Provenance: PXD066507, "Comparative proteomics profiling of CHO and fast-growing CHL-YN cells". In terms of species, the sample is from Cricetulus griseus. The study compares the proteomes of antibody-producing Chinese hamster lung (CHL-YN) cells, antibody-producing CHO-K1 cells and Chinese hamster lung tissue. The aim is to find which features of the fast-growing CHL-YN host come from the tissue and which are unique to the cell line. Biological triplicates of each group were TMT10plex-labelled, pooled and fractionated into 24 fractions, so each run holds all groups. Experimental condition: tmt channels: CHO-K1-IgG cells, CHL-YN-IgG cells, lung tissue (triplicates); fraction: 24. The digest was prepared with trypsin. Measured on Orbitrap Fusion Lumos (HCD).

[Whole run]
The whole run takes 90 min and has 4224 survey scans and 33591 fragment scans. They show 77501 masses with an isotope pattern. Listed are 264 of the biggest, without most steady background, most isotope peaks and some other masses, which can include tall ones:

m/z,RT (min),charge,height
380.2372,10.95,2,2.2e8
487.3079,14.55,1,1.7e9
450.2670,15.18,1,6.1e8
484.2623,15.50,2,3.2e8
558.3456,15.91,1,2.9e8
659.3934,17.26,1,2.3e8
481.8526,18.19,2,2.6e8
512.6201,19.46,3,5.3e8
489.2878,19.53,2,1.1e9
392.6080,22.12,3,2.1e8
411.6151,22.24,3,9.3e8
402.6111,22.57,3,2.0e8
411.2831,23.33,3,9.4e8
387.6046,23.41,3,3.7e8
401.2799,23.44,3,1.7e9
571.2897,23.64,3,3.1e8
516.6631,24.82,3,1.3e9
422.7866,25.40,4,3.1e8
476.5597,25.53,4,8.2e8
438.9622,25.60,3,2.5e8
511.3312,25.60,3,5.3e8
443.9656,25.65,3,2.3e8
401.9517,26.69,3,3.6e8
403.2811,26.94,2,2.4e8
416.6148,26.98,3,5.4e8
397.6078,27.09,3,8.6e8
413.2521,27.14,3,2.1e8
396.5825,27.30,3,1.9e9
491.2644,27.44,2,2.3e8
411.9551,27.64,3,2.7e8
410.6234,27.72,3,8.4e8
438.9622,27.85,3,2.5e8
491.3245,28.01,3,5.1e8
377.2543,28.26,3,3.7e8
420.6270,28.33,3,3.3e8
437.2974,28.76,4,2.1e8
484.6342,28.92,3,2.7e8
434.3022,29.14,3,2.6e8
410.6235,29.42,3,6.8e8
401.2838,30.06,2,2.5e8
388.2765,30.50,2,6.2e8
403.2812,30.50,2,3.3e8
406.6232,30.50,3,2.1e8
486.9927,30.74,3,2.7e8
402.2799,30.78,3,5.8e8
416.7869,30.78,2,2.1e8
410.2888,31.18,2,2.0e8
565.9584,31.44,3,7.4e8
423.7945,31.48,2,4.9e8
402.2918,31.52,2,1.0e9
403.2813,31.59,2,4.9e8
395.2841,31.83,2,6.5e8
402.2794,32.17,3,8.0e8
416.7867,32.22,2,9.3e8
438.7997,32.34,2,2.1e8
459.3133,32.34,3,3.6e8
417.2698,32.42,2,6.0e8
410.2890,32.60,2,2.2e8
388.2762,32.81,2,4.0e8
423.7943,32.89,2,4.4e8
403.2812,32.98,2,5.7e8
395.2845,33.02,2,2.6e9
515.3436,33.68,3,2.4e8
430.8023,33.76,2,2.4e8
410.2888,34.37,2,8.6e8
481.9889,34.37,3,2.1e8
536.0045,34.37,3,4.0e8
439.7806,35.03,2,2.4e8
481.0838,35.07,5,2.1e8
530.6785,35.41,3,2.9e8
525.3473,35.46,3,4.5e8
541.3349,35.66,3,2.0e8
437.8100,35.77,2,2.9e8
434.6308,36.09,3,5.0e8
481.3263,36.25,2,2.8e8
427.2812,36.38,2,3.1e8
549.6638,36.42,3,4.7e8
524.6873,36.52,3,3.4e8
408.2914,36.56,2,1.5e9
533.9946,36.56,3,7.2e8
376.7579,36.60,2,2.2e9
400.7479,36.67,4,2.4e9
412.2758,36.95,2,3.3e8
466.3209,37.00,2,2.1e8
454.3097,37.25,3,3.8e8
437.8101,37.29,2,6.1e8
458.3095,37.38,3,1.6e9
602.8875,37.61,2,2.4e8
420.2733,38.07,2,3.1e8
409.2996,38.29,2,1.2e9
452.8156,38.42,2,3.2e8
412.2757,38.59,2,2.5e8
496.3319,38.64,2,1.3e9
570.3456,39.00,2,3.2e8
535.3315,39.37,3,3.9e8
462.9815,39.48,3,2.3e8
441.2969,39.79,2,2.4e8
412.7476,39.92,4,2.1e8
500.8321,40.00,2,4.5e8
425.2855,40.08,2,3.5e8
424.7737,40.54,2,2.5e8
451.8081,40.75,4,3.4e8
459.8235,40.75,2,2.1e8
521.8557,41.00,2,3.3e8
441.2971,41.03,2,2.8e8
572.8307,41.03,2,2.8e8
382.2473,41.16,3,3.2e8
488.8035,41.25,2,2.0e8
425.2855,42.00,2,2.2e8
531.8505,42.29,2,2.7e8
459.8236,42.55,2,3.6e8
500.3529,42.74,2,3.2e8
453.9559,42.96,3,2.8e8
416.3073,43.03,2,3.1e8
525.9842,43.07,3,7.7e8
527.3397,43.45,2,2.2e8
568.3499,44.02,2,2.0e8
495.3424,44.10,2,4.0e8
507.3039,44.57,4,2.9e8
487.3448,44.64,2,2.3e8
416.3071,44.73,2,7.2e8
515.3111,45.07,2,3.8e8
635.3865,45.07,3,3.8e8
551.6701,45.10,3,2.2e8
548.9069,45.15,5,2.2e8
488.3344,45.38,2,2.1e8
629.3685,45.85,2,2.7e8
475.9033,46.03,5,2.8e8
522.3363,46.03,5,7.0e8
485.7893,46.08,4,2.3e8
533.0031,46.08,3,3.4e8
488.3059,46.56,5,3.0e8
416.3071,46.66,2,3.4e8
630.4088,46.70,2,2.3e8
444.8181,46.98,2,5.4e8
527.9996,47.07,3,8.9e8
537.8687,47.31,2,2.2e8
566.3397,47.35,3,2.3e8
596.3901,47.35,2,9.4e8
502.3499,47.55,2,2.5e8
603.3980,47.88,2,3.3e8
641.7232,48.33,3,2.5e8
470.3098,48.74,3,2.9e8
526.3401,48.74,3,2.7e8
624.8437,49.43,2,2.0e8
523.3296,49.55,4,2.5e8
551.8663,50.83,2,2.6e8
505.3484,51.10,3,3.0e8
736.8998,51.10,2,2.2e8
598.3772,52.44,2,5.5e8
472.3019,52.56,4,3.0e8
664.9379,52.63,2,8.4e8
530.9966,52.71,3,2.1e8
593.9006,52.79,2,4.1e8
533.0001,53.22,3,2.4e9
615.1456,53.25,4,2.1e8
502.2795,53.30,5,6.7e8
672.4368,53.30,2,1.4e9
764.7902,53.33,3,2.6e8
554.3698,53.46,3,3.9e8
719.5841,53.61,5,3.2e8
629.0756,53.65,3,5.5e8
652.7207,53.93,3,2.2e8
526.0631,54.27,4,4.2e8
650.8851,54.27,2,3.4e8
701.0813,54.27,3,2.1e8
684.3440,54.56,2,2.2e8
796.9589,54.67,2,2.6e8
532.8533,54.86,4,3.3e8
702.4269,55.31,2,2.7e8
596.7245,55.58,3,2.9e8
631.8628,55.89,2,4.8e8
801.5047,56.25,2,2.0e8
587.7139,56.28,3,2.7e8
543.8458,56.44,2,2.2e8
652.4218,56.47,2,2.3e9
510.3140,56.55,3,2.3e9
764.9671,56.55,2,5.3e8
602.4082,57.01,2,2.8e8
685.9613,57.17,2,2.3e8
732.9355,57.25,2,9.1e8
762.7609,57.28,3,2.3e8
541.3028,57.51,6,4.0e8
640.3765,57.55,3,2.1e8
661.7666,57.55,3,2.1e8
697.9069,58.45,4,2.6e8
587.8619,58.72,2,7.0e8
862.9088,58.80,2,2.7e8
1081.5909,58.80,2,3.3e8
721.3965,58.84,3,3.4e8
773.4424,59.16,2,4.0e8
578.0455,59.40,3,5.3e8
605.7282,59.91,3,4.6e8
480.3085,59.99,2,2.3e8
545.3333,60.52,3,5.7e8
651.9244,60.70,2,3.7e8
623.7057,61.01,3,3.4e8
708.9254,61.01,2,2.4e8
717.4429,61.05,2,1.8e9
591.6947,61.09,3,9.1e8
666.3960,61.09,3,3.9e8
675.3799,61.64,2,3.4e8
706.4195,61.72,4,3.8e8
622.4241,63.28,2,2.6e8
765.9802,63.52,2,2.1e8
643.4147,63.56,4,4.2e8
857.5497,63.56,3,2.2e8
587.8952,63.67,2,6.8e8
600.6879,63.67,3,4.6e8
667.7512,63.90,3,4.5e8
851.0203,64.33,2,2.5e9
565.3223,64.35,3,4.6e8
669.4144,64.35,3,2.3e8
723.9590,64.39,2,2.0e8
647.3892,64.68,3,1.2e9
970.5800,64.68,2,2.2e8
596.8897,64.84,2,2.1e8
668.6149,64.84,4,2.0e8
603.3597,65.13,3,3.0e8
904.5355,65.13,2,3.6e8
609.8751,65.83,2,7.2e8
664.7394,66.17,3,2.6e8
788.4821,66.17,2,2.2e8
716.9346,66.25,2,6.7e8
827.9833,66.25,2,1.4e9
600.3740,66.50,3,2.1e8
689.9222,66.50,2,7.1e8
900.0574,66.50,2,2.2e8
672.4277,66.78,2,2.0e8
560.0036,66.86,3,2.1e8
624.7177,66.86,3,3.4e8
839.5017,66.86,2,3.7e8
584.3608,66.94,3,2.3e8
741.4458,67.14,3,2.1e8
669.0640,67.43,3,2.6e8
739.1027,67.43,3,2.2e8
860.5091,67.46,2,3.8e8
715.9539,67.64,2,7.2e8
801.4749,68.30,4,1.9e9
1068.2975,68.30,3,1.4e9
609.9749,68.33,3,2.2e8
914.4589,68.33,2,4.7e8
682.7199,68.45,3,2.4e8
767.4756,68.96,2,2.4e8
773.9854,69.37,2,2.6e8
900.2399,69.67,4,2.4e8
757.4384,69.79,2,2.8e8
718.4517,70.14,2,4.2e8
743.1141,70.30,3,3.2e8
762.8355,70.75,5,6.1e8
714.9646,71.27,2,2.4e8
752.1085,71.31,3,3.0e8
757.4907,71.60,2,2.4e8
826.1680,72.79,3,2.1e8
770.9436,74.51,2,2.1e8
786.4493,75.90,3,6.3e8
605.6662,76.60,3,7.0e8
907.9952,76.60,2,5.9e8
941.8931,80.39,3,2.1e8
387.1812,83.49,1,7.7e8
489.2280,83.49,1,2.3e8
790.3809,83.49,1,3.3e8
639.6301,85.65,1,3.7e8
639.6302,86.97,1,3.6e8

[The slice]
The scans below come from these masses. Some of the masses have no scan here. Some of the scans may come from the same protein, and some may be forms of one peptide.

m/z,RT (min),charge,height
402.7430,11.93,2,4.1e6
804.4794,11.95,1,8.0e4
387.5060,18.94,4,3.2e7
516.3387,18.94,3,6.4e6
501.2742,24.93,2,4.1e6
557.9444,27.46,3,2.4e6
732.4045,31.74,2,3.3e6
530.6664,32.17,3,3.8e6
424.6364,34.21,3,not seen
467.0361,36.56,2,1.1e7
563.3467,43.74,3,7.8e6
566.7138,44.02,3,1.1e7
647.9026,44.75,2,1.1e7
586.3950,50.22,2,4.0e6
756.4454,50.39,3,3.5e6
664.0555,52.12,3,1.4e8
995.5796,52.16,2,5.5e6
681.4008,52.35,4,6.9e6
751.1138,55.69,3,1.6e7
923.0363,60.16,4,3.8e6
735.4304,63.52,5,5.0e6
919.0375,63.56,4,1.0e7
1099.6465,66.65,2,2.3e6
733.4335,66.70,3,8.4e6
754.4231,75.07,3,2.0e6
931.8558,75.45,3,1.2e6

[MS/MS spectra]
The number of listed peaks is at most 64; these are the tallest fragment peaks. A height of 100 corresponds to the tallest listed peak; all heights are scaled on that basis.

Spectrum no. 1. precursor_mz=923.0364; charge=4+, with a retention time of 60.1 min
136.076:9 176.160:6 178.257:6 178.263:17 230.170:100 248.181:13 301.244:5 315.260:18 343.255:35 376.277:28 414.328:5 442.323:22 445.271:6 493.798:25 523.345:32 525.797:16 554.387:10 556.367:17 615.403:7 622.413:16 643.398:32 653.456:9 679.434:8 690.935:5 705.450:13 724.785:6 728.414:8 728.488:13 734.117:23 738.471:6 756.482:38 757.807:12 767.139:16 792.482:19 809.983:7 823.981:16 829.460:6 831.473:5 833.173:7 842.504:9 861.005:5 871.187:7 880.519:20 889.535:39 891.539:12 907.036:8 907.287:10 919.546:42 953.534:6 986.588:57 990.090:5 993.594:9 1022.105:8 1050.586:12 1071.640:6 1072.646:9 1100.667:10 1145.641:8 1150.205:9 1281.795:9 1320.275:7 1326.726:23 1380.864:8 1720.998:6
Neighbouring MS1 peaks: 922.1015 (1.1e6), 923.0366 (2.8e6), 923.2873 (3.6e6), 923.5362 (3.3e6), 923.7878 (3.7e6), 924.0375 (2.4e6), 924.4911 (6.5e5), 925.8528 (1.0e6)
Suggested sequence: [TMT6plex]-LVNSLYPEGSK[TMT6plex]PVK[TMT6plex]VPENPPSM[Oxidation]VFK[TMT6plex]
Reliability: almost certain, 99%
From: Transgelin (Tagln, G3IAK1)
Matched peaks: {"y1": 376.28, "y2": 523.35, "y3": 622.41, "y6": 953.53, "y7": 1050.59, "y7 2+": 525.80, "b1": 343.26, "b2": 442.32, "b3": 556.37, "b4": 643.40, "b5": 756.48, "b6": 919.55, "b8": 1145.64, "b11 2+": 823.98, "b14 2+": 1100.67, "b14 3+": 734.12, "b15 2+": 1150.21, "b15 3+": 767.14, "b17 3+": 842.50, "b18 2+": 1320.28, "b18 3+": 880.52, "y4-CH4SO": 705.45, "y5-CH4SO": 792.48, "y6-CH4SO": 889.54, "y7-CH4SO": 986.59, "y7-CH4SO 2+": 493.80, "y10-CH4SO": 1326.73, "b5-H2O": 738.47, "a1": 315.26, "a2": 414.33, "a4": 615.40, "a5": 728.49, "p-CH4SO 4+": 907.04, "internal K[TMT6plex]PV": 554.39, "internal PVK[TMT6plex]V": 653.46, "internal PEGSK[TMT6plex]": 728.41, "immonium Y": 136.08, "intact tag": 230.17, "p-CH4SO 4+ isotope": 907.29}

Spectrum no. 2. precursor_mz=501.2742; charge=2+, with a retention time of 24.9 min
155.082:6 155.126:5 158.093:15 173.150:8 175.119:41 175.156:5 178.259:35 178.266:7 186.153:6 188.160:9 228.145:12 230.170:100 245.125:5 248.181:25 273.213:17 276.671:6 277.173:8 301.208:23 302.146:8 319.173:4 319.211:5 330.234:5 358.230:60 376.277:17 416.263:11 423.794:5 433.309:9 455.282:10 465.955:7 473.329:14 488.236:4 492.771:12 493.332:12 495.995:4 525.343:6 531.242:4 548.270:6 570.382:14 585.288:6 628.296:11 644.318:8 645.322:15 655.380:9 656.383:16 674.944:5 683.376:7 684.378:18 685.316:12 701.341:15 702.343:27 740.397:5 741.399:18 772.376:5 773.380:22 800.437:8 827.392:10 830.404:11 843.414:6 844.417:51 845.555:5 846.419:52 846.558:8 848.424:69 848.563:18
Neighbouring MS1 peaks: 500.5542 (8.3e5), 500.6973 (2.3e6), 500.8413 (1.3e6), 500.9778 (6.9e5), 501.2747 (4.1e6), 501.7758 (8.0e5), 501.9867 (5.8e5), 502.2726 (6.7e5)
Suggested sequence: [TMT6plex]-AGPPMGSR
Reliability: almost certain, 99%
From: Eukaryotic translation initiation factor 4H (Eif4h, A0A8C2QC29)
Matched peaks: {"y1": 175.12, "y3": 319.17, "y6": 644.32, "y7": 701.34, "b1": 301.21, "b2": 358.23, "b3": 455.28, "b5": 683.38, "b6": 740.40, "y1-NH3": 158.09, "y2-NH3": 245.13, "y3-NH3": 302.15, "a1": 273.21, "a2": 330.23, "a5": 655.38, "intact tag": 230.17}

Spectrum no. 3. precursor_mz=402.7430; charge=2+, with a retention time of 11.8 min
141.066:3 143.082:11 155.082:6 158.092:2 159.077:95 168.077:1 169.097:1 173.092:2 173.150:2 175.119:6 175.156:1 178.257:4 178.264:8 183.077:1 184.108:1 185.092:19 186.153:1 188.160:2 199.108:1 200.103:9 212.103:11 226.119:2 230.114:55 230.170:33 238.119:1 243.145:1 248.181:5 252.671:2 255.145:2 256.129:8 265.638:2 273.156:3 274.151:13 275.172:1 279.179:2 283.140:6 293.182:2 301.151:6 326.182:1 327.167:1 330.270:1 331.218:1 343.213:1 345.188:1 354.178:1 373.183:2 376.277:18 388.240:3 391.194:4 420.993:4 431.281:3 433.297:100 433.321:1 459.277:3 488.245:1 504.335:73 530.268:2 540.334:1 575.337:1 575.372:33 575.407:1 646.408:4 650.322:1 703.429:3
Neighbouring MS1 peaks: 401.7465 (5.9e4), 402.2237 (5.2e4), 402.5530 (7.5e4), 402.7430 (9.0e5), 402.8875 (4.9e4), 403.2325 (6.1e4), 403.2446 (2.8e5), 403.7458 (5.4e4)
Suggested sequence: TGAAAGK[TMT6plex]
Reliability: almost certain, 99%
From: Histone H1.3 (LOC100774468, A0A9J7JEG9)
Matched peaks: {"y1": 376.28, "y2": 433.30, "y3": 504.34, "y4": 575.37, "y5": 646.41, "y6": 703.43, "b2": 159.08, "b3": 230.11, "b4": 301.15, "b2-H2O": 141.07, "b3-H2O": 212.10, "b4-H2O": 283.14, "b5-H2O": 354.18, "a4": 273.16, "internal AA": 143.08, "internal GAA": 200.10, "intact tag": 230.17}

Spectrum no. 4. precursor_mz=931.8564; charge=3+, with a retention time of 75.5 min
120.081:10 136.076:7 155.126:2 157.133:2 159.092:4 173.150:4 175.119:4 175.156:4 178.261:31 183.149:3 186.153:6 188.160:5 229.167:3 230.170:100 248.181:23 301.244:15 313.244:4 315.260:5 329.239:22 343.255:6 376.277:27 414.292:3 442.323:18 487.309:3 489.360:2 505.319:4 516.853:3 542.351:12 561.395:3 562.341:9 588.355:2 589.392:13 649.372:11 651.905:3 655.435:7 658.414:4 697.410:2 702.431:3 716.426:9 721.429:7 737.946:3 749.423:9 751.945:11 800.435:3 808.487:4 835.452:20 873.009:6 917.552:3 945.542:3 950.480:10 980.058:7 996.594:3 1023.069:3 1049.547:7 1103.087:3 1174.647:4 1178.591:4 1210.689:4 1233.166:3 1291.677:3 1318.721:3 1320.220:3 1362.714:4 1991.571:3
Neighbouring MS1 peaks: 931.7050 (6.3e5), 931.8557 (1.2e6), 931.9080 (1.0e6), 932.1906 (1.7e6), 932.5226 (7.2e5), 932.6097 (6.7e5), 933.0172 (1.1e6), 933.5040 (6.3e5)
Suggested sequence: [TMT6plex]-VLFC[Carbamidomethyl]PVK[TMT6plex]EALEVDWSGEK[TMT6plex]
Reliability: almost certain, 99%
From: SUMO-activating enzyme subunit 1 (A0A8C2MAB7)
Matched peaks: {"y1": 376.28, "y2": 505.32, "y3": 562.34, "y4": 649.37, "y5": 835.45, "y6": 950.48, "y7": 1049.55, "y8": 1178.59, "y9": 1291.68, "y10": 1362.71, "y14 2+": 1023.07, "y15 2+": 1103.09, "y17 2+": 1233.17, "b1": 329.24, "b2": 442.32, "b3": 589.39, "b4": 749.42, "b6": 945.54, "b7 2+": 651.91, "b8 2+": 716.43, "b9 2+": 751.95, "b10 2+": 808.49, "b11 2+": 873.01, "b13 2+": 980.06, "y2-H2O": 487.31, "a1": 301.24, "a3": 561.40, "a4": 721.43, "a6": 917.55, "immonium F": 120.08, "immonium W": 159.09, "intact tag": 230.17}

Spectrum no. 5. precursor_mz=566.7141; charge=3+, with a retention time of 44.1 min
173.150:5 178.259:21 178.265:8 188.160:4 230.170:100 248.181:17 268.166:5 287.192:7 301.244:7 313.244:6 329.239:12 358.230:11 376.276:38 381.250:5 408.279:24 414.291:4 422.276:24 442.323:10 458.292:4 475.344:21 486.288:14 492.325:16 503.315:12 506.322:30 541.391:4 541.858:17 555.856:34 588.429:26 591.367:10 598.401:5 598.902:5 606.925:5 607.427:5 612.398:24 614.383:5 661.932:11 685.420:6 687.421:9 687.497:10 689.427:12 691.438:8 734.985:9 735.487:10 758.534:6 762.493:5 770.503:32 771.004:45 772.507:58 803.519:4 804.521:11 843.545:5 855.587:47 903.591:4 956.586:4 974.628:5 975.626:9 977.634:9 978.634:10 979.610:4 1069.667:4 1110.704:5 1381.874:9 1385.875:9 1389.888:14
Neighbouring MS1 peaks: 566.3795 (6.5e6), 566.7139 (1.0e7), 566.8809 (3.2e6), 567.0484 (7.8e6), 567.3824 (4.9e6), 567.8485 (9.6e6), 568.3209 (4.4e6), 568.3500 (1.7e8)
Suggested sequence: [TMT6plex]-GAQK[TMT6plex]PAVLVK[TMT6plex]
Reliability: almost certain, 99%
From: Dihydroorotate dehydrogenase (quinone), mitochondrial (Dhodh, G3HAH3)
Matched peaks: {"y1": 376.28, "y2": 475.34, "y3": 588.43, "y4": 687.50, "y5": 758.53, "y6": 855.59, "y7 2+": 606.93, "b1": 287.19, "b2": 358.23, "b3": 486.29, "b4": 843.55, "b4 2+": 422.28, "b6 2+": 506.32, "b7": 1110.70, "b7 2+": 555.86, "b8 2+": 612.40, "b9 2+": 661.93, "a3": 458.29, "internal PAV": 268.17, "internal PAVL": 381.25, "intact tag": 230.17, "y7 2+ isotope": 607.43}

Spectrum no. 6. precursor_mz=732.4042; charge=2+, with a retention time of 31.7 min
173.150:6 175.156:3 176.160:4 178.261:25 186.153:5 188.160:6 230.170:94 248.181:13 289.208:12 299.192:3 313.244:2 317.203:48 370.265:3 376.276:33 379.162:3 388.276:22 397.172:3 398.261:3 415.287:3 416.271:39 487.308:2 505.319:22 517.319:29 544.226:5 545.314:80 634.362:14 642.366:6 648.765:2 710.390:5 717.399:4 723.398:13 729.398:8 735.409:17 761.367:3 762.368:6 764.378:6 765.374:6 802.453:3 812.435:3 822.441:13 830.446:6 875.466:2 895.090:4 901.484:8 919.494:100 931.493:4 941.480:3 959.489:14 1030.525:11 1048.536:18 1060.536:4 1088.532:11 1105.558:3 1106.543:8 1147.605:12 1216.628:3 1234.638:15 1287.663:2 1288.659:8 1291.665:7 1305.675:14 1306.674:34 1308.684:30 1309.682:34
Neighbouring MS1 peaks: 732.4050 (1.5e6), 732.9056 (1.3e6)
Suggested sequence: [TMT6plex]-SVEPSTEEK[TMT6plex]
Reliability: almost certain, 99%
From: NHS like 2 (Nhsl2, A0A8C2MHM0)
Matched peaks: {"y1": 376.28, "y2": 505.32, "y3": 634.36, "y4": 735.41, "y5": 822.44, "y6": 919.49, "y7": 1048.54, "y8": 1147.61, "b1": 317.20, "b2": 416.27, "b3": 545.31, "b4": 642.37, "b5": 729.40, "b6": 830.45, "b7": 959.49, "b8": 1088.53, "y2-H2O": 487.31, "y4-H2O": 717.40, "y6-H2O": 901.48, "y7-H2O": 1030.53, "b2-H2O": 398.26, "b6-H2O": 812.44, "b7-H2O": 941.48, "a1": 289.21, "a2": 388.28, "a3": 517.32, "a6": 802.45, "a7": 931.49, "a8": 1060.54, "p-H2O 2+": 723.40, "internal PSTEE": 544.23, "intact tag": 230.17}

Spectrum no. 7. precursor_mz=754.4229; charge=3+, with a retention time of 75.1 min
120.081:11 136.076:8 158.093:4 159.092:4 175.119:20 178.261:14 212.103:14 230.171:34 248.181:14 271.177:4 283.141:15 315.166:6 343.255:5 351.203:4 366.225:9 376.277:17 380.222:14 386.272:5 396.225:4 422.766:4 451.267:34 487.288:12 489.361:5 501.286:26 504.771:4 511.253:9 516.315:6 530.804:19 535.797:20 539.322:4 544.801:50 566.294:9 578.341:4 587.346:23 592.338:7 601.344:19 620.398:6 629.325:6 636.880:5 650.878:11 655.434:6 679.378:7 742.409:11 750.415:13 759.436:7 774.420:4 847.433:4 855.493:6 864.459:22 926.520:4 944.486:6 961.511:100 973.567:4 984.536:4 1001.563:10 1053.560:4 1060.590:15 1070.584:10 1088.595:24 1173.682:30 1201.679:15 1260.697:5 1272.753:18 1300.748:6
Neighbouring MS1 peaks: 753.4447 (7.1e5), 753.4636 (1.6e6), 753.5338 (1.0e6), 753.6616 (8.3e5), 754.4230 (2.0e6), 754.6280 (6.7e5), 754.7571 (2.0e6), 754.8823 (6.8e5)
Suggested sequence: [TMT6plex]-RFPELESLVPNALDYIR
Reliability: almost certain, 99%
From: U4/U6 small nuclear ribonucleoprotein Prp31 (Prpf31, A0A8C2LMM4)
Matched peaks: {"y1": 175.12, "y3": 451.27, "y4": 566.29, "y5": 679.38, "y6": 750.42, "y7": 864.46, "y8": 961.51, "y9": 1060.59, "y11": 1260.70, "b1": 386.27, "b4": 759.44, "b4 2+": 380.22, "b6": 1001.56, "b6 2+": 501.29, "b7": 1088.60, "b7 2+": 544.80, "b8": 1201.68, "b8 2+": 601.34, "b9": 1300.75, "b9 2+": 650.88, "y1-NH3": 158.09, "y2-NH3": 271.18, "y7-NH3": 847.43, "y8-NH3": 944.49, "b2-NH3": 516.32, "b4-NH3": 742.41, "b5-NH3": 855.49, "b6-NH3": 984.54, "b7-H2O": 1070.58, "b7-H2O 2+": 535.80, "b8-H2O 2+": 592.34, "a6": 973.57, "a8": 1173.68, "a9": 1272.75, "internal PN": 212.10, "internal PNA": 283.14, "internal PNAL": 396.23, "internal PNALD": 511.25, "immonium F": 120.08, "immonium Y": 136.08, "intact tag": 230.17}

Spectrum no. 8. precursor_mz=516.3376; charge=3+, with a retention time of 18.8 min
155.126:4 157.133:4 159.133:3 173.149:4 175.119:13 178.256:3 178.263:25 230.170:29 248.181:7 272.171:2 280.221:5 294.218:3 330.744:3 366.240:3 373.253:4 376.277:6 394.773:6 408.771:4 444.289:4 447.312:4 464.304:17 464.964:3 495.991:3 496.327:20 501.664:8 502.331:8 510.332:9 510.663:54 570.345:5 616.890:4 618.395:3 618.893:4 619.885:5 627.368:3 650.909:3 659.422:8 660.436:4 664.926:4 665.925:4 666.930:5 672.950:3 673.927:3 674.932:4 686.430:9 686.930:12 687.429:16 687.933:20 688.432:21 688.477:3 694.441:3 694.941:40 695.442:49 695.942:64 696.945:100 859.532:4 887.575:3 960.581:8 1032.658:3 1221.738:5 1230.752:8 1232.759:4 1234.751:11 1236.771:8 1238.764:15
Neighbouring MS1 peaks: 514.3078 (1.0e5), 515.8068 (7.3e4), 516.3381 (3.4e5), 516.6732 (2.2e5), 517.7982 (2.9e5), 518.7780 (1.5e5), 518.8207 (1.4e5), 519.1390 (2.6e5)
Suggested sequence: [TMT6plex]-K[TMT6plex]TGAAAGK[TMT6plex]R
Reliability: almost certain, 99%
From: Histone H1.3 (LOC100774468, A0A9J7JEG9)
Matched peaks: {"y1": 175.12, "y4": 660.44, "y5 2+": 366.24, "y7": 859.53, "y8": 960.58, "b1 2+": 294.22, "b2": 688.48, "b3 2+": 373.25, "b4 2+": 408.77, "b5": 887.58, "b5 2+": 444.29, "p-H2O 3+": 510.33, "p-NH3 3+": 510.66, "intact tag": 230.17}

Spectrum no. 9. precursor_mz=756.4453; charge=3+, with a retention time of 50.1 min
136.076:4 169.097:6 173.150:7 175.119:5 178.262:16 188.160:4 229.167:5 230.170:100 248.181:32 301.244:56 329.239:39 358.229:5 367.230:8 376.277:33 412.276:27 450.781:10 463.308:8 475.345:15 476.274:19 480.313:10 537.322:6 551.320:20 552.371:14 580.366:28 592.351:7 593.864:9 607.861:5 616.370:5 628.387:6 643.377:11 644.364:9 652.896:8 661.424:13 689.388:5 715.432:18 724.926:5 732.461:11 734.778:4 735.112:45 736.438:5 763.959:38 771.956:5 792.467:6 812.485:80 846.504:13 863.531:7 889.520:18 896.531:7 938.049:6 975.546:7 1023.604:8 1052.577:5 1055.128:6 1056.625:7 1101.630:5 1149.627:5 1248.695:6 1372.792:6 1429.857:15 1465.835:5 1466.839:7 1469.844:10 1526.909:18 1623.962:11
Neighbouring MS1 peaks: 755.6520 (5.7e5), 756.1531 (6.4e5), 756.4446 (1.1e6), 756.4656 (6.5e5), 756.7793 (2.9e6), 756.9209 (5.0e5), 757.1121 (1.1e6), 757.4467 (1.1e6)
Suggested sequence: [TMT6plex]-VM[Oxidation]PAPPPK[TMT6plex]ENAWVK[TMT6plex]
Reliability: almost certain, 99%
From: Eukaryotic translation initiation factor 4B (Eif4b, G3IH96)
Matched peaks: {"y1": 376.28, "y2": 475.35, "y3": 661.42, "y4": 732.46, "y5": 846.50, "y6": 975.55, "y8": 1429.86, "y8 2+": 715.43, "y9": 1526.91, "y9 2+": 763.96, "y10": 1623.96, "y10 2+": 812.49, "y12 2+": 896.53, "b1": 329.24, "b2": 476.27, "b4": 644.36, "b2-CH4SO": 412.28, "b4-CH4SO": 580.37, "a1": 301.24, "a4": 616.37, "p-CH4SO 3+": 735.11, "internal PA": 169.10, "internal PPK[TMT6plex]": 552.37, "intact tag": 230.17}

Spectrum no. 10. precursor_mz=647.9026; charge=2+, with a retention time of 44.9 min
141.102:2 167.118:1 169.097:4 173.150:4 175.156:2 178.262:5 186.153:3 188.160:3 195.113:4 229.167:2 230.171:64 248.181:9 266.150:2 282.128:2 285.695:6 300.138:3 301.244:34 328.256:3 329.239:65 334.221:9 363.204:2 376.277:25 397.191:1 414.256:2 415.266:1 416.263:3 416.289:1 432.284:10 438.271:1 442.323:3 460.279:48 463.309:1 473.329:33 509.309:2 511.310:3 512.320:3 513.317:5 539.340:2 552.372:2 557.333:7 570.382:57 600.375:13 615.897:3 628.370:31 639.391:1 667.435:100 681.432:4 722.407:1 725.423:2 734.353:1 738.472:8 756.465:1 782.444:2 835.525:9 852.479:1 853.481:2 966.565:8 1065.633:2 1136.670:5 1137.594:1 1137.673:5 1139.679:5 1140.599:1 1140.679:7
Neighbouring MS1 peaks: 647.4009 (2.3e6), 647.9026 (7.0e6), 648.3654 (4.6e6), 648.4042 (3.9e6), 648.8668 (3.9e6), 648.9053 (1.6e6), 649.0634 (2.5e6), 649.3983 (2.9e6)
Suggested sequence: [TMT6plex]-VMPAPPPK[TMT6plex]
Reliability: almost certain, 99%
From: Eukaryotic translation initiation factor 4B (Eif4b, G3IH96)
Matched peaks: {"y1": 376.28, "y2": 473.33, "y3": 570.38, "y4": 667.44, "y4 2+": 334.22, "y5": 738.47, "y6": 835.53, "y7": 966.57, "b1": 329.24, "b2": 460.28, "b3": 557.33, "b4": 628.37, "b5": 725.42, "y3-H2O": 552.37, "a1": 301.24, "a2": 432.28, "a4": 600.38, "p-NH3 2+": 639.39, "internal PA-CO": 141.10, "internal PP-CO": 167.12, "internal PA": 169.10, "internal PP": 195.11, "internal PAP": 266.15, "internal MPA": 300.14, "internal PAPP": 363.20, "internal MPAP": 397.19, "intact tag": 230.17}

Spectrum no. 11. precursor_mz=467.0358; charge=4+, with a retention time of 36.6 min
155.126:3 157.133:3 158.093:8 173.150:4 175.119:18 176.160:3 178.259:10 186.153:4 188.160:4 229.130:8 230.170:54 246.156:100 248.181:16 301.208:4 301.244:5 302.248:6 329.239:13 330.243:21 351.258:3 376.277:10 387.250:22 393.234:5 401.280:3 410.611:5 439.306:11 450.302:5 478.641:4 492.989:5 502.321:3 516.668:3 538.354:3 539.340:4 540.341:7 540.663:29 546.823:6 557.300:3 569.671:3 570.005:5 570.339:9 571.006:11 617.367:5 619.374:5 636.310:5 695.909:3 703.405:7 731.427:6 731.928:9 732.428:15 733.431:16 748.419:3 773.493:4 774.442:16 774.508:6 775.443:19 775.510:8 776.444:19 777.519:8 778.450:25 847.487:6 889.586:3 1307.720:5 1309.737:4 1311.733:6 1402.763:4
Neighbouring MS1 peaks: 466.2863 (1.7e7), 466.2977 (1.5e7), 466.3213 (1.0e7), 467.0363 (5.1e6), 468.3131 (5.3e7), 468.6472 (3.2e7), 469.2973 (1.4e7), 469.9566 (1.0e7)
Suggested sequence: unknown

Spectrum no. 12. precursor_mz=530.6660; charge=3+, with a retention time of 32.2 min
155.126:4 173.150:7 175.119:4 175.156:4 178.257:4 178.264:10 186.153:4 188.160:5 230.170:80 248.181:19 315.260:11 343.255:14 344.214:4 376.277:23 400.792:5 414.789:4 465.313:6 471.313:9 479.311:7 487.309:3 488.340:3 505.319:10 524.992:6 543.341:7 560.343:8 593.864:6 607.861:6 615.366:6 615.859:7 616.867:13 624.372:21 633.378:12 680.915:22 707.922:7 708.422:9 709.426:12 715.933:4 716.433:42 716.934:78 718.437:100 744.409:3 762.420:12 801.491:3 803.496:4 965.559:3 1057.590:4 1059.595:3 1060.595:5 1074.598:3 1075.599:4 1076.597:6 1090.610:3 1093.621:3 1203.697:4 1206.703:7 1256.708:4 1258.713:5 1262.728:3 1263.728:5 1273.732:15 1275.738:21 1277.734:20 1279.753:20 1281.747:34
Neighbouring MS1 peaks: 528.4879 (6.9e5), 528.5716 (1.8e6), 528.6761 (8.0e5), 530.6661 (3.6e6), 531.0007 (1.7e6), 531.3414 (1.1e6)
Suggested sequence: [TMT6plex]-LQK[TMT6plex]EQEK[TMT6plex]
Reliability: almost certain, 99%
From: Eukaryotic translation initiation factor 4B (Eif4b, G3IH96)
Matched peaks: {"y1": 376.28, "y2": 505.32, "y3": 633.38, "y4": 762.42, "y5 2+": 560.34, "y6 2+": 624.37, "b1": 343.26, "b2": 471.31, "b3 2+": 414.79, "b4 2+": 479.31, "b5 2+": 543.34, "b6 2+": 607.86, "y2-H2O": 487.31, "y3-H2O": 615.37, "y4-H2O": 744.41, "y6-NH3 2+": 615.86, "a1": 315.26, "p-NH3 3+": 524.99, "intact tag": 230.17}

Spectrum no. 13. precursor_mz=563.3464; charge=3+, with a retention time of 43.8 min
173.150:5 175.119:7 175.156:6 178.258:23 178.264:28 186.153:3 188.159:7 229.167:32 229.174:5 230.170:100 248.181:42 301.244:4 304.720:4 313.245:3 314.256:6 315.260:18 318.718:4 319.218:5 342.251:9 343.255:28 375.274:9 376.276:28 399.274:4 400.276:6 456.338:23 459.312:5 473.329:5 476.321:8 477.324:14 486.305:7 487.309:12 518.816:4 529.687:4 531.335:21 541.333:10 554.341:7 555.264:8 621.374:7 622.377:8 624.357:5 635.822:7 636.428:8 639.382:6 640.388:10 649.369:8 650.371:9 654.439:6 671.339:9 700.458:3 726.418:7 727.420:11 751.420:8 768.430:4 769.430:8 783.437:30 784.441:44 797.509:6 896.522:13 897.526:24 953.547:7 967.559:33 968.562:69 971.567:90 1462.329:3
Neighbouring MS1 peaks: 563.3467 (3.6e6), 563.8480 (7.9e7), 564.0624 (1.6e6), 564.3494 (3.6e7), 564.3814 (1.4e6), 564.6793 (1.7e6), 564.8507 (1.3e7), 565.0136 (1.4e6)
Suggested sequence: no reliable match

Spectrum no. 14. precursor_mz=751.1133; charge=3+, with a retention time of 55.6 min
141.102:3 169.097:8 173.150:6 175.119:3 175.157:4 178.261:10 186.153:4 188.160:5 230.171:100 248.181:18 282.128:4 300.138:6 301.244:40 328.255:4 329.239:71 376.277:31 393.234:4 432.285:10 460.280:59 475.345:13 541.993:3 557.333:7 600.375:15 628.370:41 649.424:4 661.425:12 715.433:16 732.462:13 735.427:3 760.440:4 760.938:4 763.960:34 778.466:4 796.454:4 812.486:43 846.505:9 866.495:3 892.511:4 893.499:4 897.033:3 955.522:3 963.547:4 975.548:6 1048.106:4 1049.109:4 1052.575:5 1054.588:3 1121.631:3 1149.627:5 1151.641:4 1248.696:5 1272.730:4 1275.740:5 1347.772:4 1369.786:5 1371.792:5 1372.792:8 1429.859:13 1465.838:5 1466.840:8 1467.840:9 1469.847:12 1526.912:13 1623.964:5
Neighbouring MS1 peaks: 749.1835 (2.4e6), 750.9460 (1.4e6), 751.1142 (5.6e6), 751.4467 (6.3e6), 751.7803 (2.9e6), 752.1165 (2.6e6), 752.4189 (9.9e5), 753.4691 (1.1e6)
Against scan 9, the neutral mass is about 16.00 Da lighter. Recurring here: that scan's y5, y6, y8, y8 2+, y9, y9 2+, y10 and y10 2+. Shifted by that mass: that scan's b2 to 460.28, b4 to 628.37.
Suggested sequence: [TMT6plex]-VMPAPPPK[TMT6plex]ENAWVK[TMT6plex]
Reliability: almost certain, 99%
From: Eukaryotic translation initiation factor 4B (Eif4b, G3IH96)
Matched peaks: {"y1": 376.28, "y2": 475.35, "y3": 661.43, "y4": 732.46, "y5": 846.51, "y6": 975.55, "y8": 1429.86, "y8 2+": 715.43, "y9": 1526.91, "y9 2+": 763.96, "y10": 1623.96, "y10 2+": 812.49, "b1": 329.24, "b2": 460.28, "b3": 557.33, "b4": 628.37, "b10 2+": 760.44, "a1": 301.24, "a2": 432.29, "a4": 600.38, "internal PA-CO": 141.10, "internal PA": 169.10, "internal MPA": 300.14, "internal PPPK[TMT6plex]": 649.42, "internal PPPK[TMT6plex]E": 778.47, "internal PPK[TMT6plex]ENA": 866.50, "internal PPPK[TMT6plex]EN": 892.51, "internal PK[TMT6plex]ENAW": 955.52, "intact tag": 230.17, "b10 2+ isotope": 760.94}

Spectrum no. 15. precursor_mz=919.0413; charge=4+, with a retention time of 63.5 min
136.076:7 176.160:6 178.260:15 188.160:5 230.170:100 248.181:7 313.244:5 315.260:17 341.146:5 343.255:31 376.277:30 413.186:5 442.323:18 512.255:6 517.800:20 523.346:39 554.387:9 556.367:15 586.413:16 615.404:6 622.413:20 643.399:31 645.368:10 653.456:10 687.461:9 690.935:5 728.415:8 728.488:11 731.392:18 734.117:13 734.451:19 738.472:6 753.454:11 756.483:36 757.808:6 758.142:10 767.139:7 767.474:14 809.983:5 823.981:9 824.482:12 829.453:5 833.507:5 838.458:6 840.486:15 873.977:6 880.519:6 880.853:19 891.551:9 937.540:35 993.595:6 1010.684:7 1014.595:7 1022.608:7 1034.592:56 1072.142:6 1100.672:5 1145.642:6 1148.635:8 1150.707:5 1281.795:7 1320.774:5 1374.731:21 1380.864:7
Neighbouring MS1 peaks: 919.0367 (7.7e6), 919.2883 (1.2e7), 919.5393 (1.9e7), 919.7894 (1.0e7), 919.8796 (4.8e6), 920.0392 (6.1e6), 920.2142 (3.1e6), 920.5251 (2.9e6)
Compared with scan 1, this peptide measures about 15.98 Da lighter. Recurring here: that scan's b11 2+, b14 2+, b14 3+, b15 3+, b18 3+, y1, y2 and y3. Moved by the same mass, divided by the ion's charge: scan 1's y6 to 937.54, y7 to 1034.59, y7 2+ to 517.80.
Suggested sequence: [TMT6plex]-LVNSLYPEGSK[TMT6plex]PVK[TMT6plex]VPENPPSMVFK[TMT6plex]
Reliability: almost certain, 99%
From: Transgelin (Tagln, G3IAK1)
Matched peaks: {"y1": 376.28, "y2": 523.35, "y3": 622.41, "y4": 753.45, "y5": 840.49, "y6": 937.54, "y7": 1034.59, "y7 2+": 517.80, "y8": 1148.64, "y10": 1374.73, "b1": 343.26, "b2": 442.32, "b3": 556.37, "b4": 643.40, "b5": 756.48, "b8": 1145.64, "b11 2+": 823.98, "b14 2+": 1100.67, "b14 3+": 734.12, "b15 3+": 767.14, "b18 3+": 880.52, "b5-H2O": 738.47, "a1": 315.26, "a4": 615.40, "a5": 728.49, "internal PEN": 341.15, "internal PPSM": 413.19, "internal PPSMV": 512.26, "internal K[TMT6plex]PV": 554.39, "internal PVK[TMT6plex]V": 653.46, "internal PEGSK[TMT6plex]": 728.42, "immonium Y": 136.08, "intact tag": 230.17, "b14 3+ isotope": 734.45, "b15 3+ isotope": 767.47, "b11 2+ isotope": 824.48}

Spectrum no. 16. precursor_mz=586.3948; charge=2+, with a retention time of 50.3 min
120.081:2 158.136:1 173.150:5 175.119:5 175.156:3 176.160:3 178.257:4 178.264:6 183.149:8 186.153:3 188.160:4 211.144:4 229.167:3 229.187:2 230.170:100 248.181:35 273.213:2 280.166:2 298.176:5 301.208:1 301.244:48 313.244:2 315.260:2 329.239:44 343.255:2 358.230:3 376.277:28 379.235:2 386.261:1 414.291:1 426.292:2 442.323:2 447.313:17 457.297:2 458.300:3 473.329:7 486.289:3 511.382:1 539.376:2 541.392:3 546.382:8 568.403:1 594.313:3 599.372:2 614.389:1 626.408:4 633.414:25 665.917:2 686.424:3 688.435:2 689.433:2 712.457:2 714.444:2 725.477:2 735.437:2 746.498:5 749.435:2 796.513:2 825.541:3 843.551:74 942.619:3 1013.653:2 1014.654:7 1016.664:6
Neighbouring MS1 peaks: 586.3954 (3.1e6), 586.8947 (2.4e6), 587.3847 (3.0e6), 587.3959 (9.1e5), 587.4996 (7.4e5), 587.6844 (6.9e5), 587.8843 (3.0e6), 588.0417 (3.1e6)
Suggested sequence: [TMT6plex]-VPISVAK[TMT6plex]
Reliability: almost certain, 99%
From: Mitochondrial antiviral-signaling protein (Mavs, A0A9J7G5L5)
Matched peaks: {"y1": 376.28, "y2": 447.31, "y3": 546.38, "y4": 633.41, "y5": 746.50, "y6": 843.55, "b1": 329.24, "b2": 426.29, "b3": 539.38, "b4": 626.41, "b5": 725.48, "b6": 796.51, "y6-H2O": 825.54, "a1": 301.24, "a3": 511.38, "internal PI-CO": 183.15, "internal PI": 211.14, "internal PIS-H2O": 280.17, "internal PIS": 298.18, "intact tag": 230.17}

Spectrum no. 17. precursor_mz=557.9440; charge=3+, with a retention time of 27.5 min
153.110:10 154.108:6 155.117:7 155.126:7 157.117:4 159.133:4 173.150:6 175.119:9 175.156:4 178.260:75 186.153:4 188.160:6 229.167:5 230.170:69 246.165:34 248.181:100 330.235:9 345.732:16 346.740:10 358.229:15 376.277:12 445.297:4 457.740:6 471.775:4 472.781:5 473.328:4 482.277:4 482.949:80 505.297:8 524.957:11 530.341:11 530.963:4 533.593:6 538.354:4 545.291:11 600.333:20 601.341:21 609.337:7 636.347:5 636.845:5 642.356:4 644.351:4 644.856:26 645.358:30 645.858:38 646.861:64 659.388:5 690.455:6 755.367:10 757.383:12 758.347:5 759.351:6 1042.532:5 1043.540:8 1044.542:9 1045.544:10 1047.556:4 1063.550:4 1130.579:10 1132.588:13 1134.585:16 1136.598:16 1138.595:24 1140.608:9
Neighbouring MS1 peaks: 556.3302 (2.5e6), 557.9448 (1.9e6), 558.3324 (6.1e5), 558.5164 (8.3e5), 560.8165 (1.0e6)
Suggested sequence: unassigned

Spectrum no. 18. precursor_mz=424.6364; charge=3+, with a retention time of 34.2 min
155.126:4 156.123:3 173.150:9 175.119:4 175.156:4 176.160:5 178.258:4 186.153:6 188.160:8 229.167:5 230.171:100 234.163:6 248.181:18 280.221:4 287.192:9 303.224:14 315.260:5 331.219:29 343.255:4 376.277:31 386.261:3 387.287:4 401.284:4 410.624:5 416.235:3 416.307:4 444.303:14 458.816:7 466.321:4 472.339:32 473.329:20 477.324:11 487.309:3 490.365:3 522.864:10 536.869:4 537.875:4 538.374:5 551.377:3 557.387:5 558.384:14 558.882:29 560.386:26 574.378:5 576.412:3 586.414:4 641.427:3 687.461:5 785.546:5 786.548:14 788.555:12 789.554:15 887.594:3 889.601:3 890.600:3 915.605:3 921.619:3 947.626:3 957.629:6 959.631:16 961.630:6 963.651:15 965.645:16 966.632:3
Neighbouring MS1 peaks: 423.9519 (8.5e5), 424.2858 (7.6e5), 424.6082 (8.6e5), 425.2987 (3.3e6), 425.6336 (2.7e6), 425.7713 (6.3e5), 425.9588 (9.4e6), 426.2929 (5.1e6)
Suggested sequence: not identified

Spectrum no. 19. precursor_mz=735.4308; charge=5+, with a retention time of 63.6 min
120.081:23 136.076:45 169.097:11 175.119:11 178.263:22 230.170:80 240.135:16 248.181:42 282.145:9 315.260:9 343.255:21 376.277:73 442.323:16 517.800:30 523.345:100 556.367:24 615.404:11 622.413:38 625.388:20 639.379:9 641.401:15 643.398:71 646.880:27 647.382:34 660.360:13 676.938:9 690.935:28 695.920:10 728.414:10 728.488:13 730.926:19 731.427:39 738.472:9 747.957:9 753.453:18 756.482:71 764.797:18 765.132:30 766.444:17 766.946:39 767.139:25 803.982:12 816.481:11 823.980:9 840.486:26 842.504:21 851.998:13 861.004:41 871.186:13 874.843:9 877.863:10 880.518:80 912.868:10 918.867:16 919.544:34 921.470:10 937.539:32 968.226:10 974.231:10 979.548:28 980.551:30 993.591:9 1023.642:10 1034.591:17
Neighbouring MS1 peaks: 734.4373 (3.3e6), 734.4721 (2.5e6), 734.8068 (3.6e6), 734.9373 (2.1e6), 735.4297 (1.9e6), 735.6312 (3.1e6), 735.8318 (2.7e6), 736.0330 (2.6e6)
Same neutral mass as scan 15, at another charge and at about the same time. Recurring here: scan 15's y1, y2, y3, y4, y5, y6, y7 and y7 2+.
Suggested sequence: [TMT6plex]-LVNSLYPEGSK[TMT6plex]PVK[TMT6plex]VPENPPSMVFK[TMT6plex]
Reliability: almost certain, 99%
From: Transgelin (Tagln, G3IAK1)
Matched peaks: {"y1": 376.28, "y2": 523.35, "y3": 622.41, "y4": 753.45, "y5": 840.49, "y6": 937.54, "y7": 1034.59, "y7 2+": 517.80, "y19 3+": 918.87, "b1": 343.26, "b2": 442.32, "b3": 556.37, "b4": 643.40, "b5": 756.48, "b6": 919.54, "b11 2+": 823.98, "b15 3+": 767.14, "b17 3+": 842.50, "b18 3+": 880.52, "b19 3+": 912.87, "b21 3+": 974.23, "b4-H2O": 625.39, "b5-H2O": 738.47, "a1": 315.26, "a4": 615.40, "a5": 728.49, "internal PPS": 282.15, "internal PEGSK[TMT6plex]": 728.41, "immonium F": 120.08, "immonium Y": 136.08, "intact tag": 230.17}

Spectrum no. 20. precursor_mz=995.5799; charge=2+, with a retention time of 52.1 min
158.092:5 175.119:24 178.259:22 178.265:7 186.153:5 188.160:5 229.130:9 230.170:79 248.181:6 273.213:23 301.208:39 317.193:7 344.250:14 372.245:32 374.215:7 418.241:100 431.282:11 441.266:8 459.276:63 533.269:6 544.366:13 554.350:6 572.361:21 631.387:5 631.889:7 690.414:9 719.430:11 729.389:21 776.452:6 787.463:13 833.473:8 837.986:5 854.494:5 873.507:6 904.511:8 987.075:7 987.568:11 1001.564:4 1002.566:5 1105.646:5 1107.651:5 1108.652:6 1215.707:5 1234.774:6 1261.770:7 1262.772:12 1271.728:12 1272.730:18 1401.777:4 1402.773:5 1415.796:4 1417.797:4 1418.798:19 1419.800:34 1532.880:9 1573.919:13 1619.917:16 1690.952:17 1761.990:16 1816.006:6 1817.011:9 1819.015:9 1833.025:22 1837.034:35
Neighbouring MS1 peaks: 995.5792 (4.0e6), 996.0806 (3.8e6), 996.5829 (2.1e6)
Suggested sequence: [TMT6plex]-AASIFGGAK[TMT6plex]PVDTAAR
Reliability: almost certain, 99%
From: Eukaryotic translation initiation factor 4B (Eif4b, G3IH96)
Matched peaks: {"y1": 175.12, "y3": 317.19, "y4": 418.24, "y5": 533.27, "y7": 729.39, "y11": 1271.73, "y12": 1418.80, "b1": 301.21, "b2": 372.25, "b3": 459.28, "b4": 572.36, "b5": 719.43, "b6": 776.45, "b7": 833.47, "b8": 904.51, "b9": 1261.77, "b9 2+": 631.39, "y1-NH3": 158.09, "y2-NH3": 229.13, "y12-NH3": 1401.78, "b3-H2O": 441.27, "b4-H2O": 554.35, "a1": 273.21, "a2": 344.25, "a3": 431.28, "a4": 544.37, "intact tag": 230.17, "b9 2+ isotope": 631.89, "y11 isotope": 1272.73, "y12-NH3 isotope": 1402.77}

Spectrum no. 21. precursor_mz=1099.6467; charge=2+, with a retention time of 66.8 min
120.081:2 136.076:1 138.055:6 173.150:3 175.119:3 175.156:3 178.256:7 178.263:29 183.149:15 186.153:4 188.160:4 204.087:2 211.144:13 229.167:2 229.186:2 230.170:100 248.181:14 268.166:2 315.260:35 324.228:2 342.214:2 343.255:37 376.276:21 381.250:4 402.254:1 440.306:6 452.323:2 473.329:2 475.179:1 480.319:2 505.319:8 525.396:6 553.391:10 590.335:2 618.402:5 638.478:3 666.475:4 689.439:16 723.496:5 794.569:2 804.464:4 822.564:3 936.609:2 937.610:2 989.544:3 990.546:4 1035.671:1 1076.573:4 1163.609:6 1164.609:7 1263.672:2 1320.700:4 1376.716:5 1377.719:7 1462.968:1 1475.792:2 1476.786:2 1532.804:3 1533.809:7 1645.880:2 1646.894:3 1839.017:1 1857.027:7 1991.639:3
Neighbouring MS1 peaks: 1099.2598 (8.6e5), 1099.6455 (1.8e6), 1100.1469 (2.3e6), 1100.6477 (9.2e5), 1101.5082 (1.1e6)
Suggested sequence: [TMT6plex]-IPIIGVGGVSSGQDALEK[TMT6plex]
Reliability: almost certain, 99%
From: Dihydroorotate dehydrogenase (quinone), mitochondrial (Dhodh, G3HAH3)
Matched peaks: {"y1": 376.28, "y2": 505.32, "y3": 618.40, "y4": 689.44, "y5": 804.46, "y7": 989.54, "y8": 1076.57, "y9": 1163.61, "y12": 1376.72, "y13": 1475.79, "y14": 1532.80, "y15": 1645.88, "b1": 343.26, "b2": 440.31, "b3": 553.39, "b4": 666.48, "b5": 723.50, "b6": 822.56, "b8": 936.61, "b9": 1035.67, "y17-NH3": 1839.02, "a1": 315.26, "a3": 525.40, "a4": 638.48, "a6": 794.57, "internal PI-CO": 183.15, "internal PI": 211.14, "internal PII": 324.23, "internal PIIG": 381.25, "internal PIIGV": 480.32, "intact tag": 230.17, "b8 isotope": 937.61, "y7 isotope": 990.55, "y9 isotope": 1164.61, "y12 isotope": 1377.72, "y13 isotope": 1476.79}

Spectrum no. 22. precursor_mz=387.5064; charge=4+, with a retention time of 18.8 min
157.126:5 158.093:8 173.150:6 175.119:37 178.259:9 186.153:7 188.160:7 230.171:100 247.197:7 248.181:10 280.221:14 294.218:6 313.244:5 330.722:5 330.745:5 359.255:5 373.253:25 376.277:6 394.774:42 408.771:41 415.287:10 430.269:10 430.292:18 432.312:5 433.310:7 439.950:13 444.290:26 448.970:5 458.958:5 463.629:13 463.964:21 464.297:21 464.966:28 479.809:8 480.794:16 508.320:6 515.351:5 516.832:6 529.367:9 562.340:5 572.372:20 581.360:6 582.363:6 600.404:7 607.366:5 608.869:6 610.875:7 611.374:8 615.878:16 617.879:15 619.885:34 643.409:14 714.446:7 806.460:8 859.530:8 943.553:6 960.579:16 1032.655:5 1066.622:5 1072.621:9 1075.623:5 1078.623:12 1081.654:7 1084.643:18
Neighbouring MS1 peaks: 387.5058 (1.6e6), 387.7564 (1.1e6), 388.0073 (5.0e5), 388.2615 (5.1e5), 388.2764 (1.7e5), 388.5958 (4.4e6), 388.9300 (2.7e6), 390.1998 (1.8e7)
Same neutral mass as scan 8, at another charge and at about the same time. Recurring here: scan 8's b1 2+, b3 2+, b4 2+, b5 2+, y1, y7 and y8.
Suggested sequence: [TMT6plex]-K[TMT6plex]TGAAAGK[TMT6plex]R
Reliability: almost certain, 99%
From: Histone H1.3 (LOC100774468, A0A9J7JEG9)
Matched peaks: {"y1": 175.12, "y4 2+": 330.72, "y7": 859.53, "y7 2+": 430.27, "y8": 960.58, "y8 2+": 480.79, "b1 2+": 294.22, "b3 2+": 373.25, "b4 2+": 408.77, "b5 2+": 444.29, "b6 2+": 479.81, "b7 2+": 508.32, "y1-NH3": 158.09, "y2-NH3": 515.35, "y3-NH3": 572.37, "y4-NH3": 643.41, "y5-NH3": 714.45, "y8-NH3": 943.55, "intact tag": 230.17}

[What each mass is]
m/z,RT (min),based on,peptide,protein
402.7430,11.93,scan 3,TGAAAGK[TMT6plex],Histone H1.3 (A0A9J7JEG9)
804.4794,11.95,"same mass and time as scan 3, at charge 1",TGAAAGK[TMT6plex],Histone H1.3 (A0A9J7JEG9)
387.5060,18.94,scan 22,[TMT6plex]-K[TMT6plex]TGAAAGK[TMT6plex]R,Histone H1.3 (A0A9J7JEG9)
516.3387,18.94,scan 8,[TMT6plex]-K[TMT6plex]TGAAAGK[TMT6plex]R,Histone H1.3 (A0A9J7JEG9)
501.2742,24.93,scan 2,[TMT6plex]-AGPPMGSR,Eif4h
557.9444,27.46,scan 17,unassigned,-
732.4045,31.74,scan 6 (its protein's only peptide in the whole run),[TMT6plex]-SVEPSTEEK[TMT6plex],Nhsl2 (rests on one peptide)
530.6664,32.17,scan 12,[TMT6plex]-LQK[TMT6plex]EQEK[TMT6plex],Eif4b
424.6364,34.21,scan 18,unassigned,-
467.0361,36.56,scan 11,unassigned,-
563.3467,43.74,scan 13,unassigned,-
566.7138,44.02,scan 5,[TMT6plex]-GAQK[TMT6plex]PAVLVK[TMT6plex],Dhodh
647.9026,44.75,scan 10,[TMT6plex]-VMPAPPPK[TMT6plex],Eif4b
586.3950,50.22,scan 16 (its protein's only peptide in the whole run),[TMT6plex]-VPISVAK[TMT6plex],Mavs (rests on one peptide)
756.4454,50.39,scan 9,[TMT6plex]-VM[Oxidation]PAPPPK[TMT6plex]ENAWVK[TMT6plex],Eif4b
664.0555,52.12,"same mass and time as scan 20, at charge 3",[TMT6plex]-AASIFGGAK[TMT6plex]PVDTAAR,Eif4b
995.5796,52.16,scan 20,[TMT6plex]-AASIFGGAK[TMT6plex]PVDTAAR,Eif4b
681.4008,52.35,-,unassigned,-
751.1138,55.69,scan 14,[TMT6plex]-VMPAPPPK[TMT6plex]ENAWVK[TMT6plex],Eif4b
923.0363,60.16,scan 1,[TMT6plex]-LVNSLYPEGSK[TMT6plex]PVK[TMT6plex]VPENPPSM[Oxidation]VFK[TMT6plex],Tagln
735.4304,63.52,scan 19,[TMT6plex]-LVNSLYPEGSK[TMT6plex]PVK[TMT6plex]VPENPPSMVFK[TMT6plex],Tagln
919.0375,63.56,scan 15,[TMT6plex]-LVNSLYPEGSK[TMT6plex]PVK[TMT6plex]VPENPPSMVFK[TMT6plex],Tagln
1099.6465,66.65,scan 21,[TMT6plex]-IPIIGVGGVSSGQDALEK[TMT6plex],Dhodh
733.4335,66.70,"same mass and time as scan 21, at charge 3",[TMT6plex]-IPIIGVGGVSSGQDALEK[TMT6plex],Dhodh
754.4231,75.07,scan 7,[TMT6plex]-RFPELESLVPNALDYIR,Prpf31
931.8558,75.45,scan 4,[TMT6plex]-VLFC[Carbamidomethyl]PVK[TMT6plex]EALEVDWSGEK[TMT6plex],SUMO-activating enzyme subunit 1 (A0A8C2MAB7)

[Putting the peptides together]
- Scans 3, 8 and 22: 2 peptides of Histone H1.3 (LOC100774468, A0A9J7JEG9). These scans cover residues 26-34 of its 220 residues.
- Scans 5 and 21: 2 peptides of Dihydroorotate dehydrogenase (quinone), mitochondrial (Dhodh, G3HAH3). These scans cover residues 245-254 and 327-344 of its 395 residues.
- Scans 9, 10, 12, 14 and 20: 4 peptides of Eukaryotic translation initiation factor 4B (Eif4b, G3IH96). These scans cover residues 357-372, 380-386 and 478-491 of its 616 residues.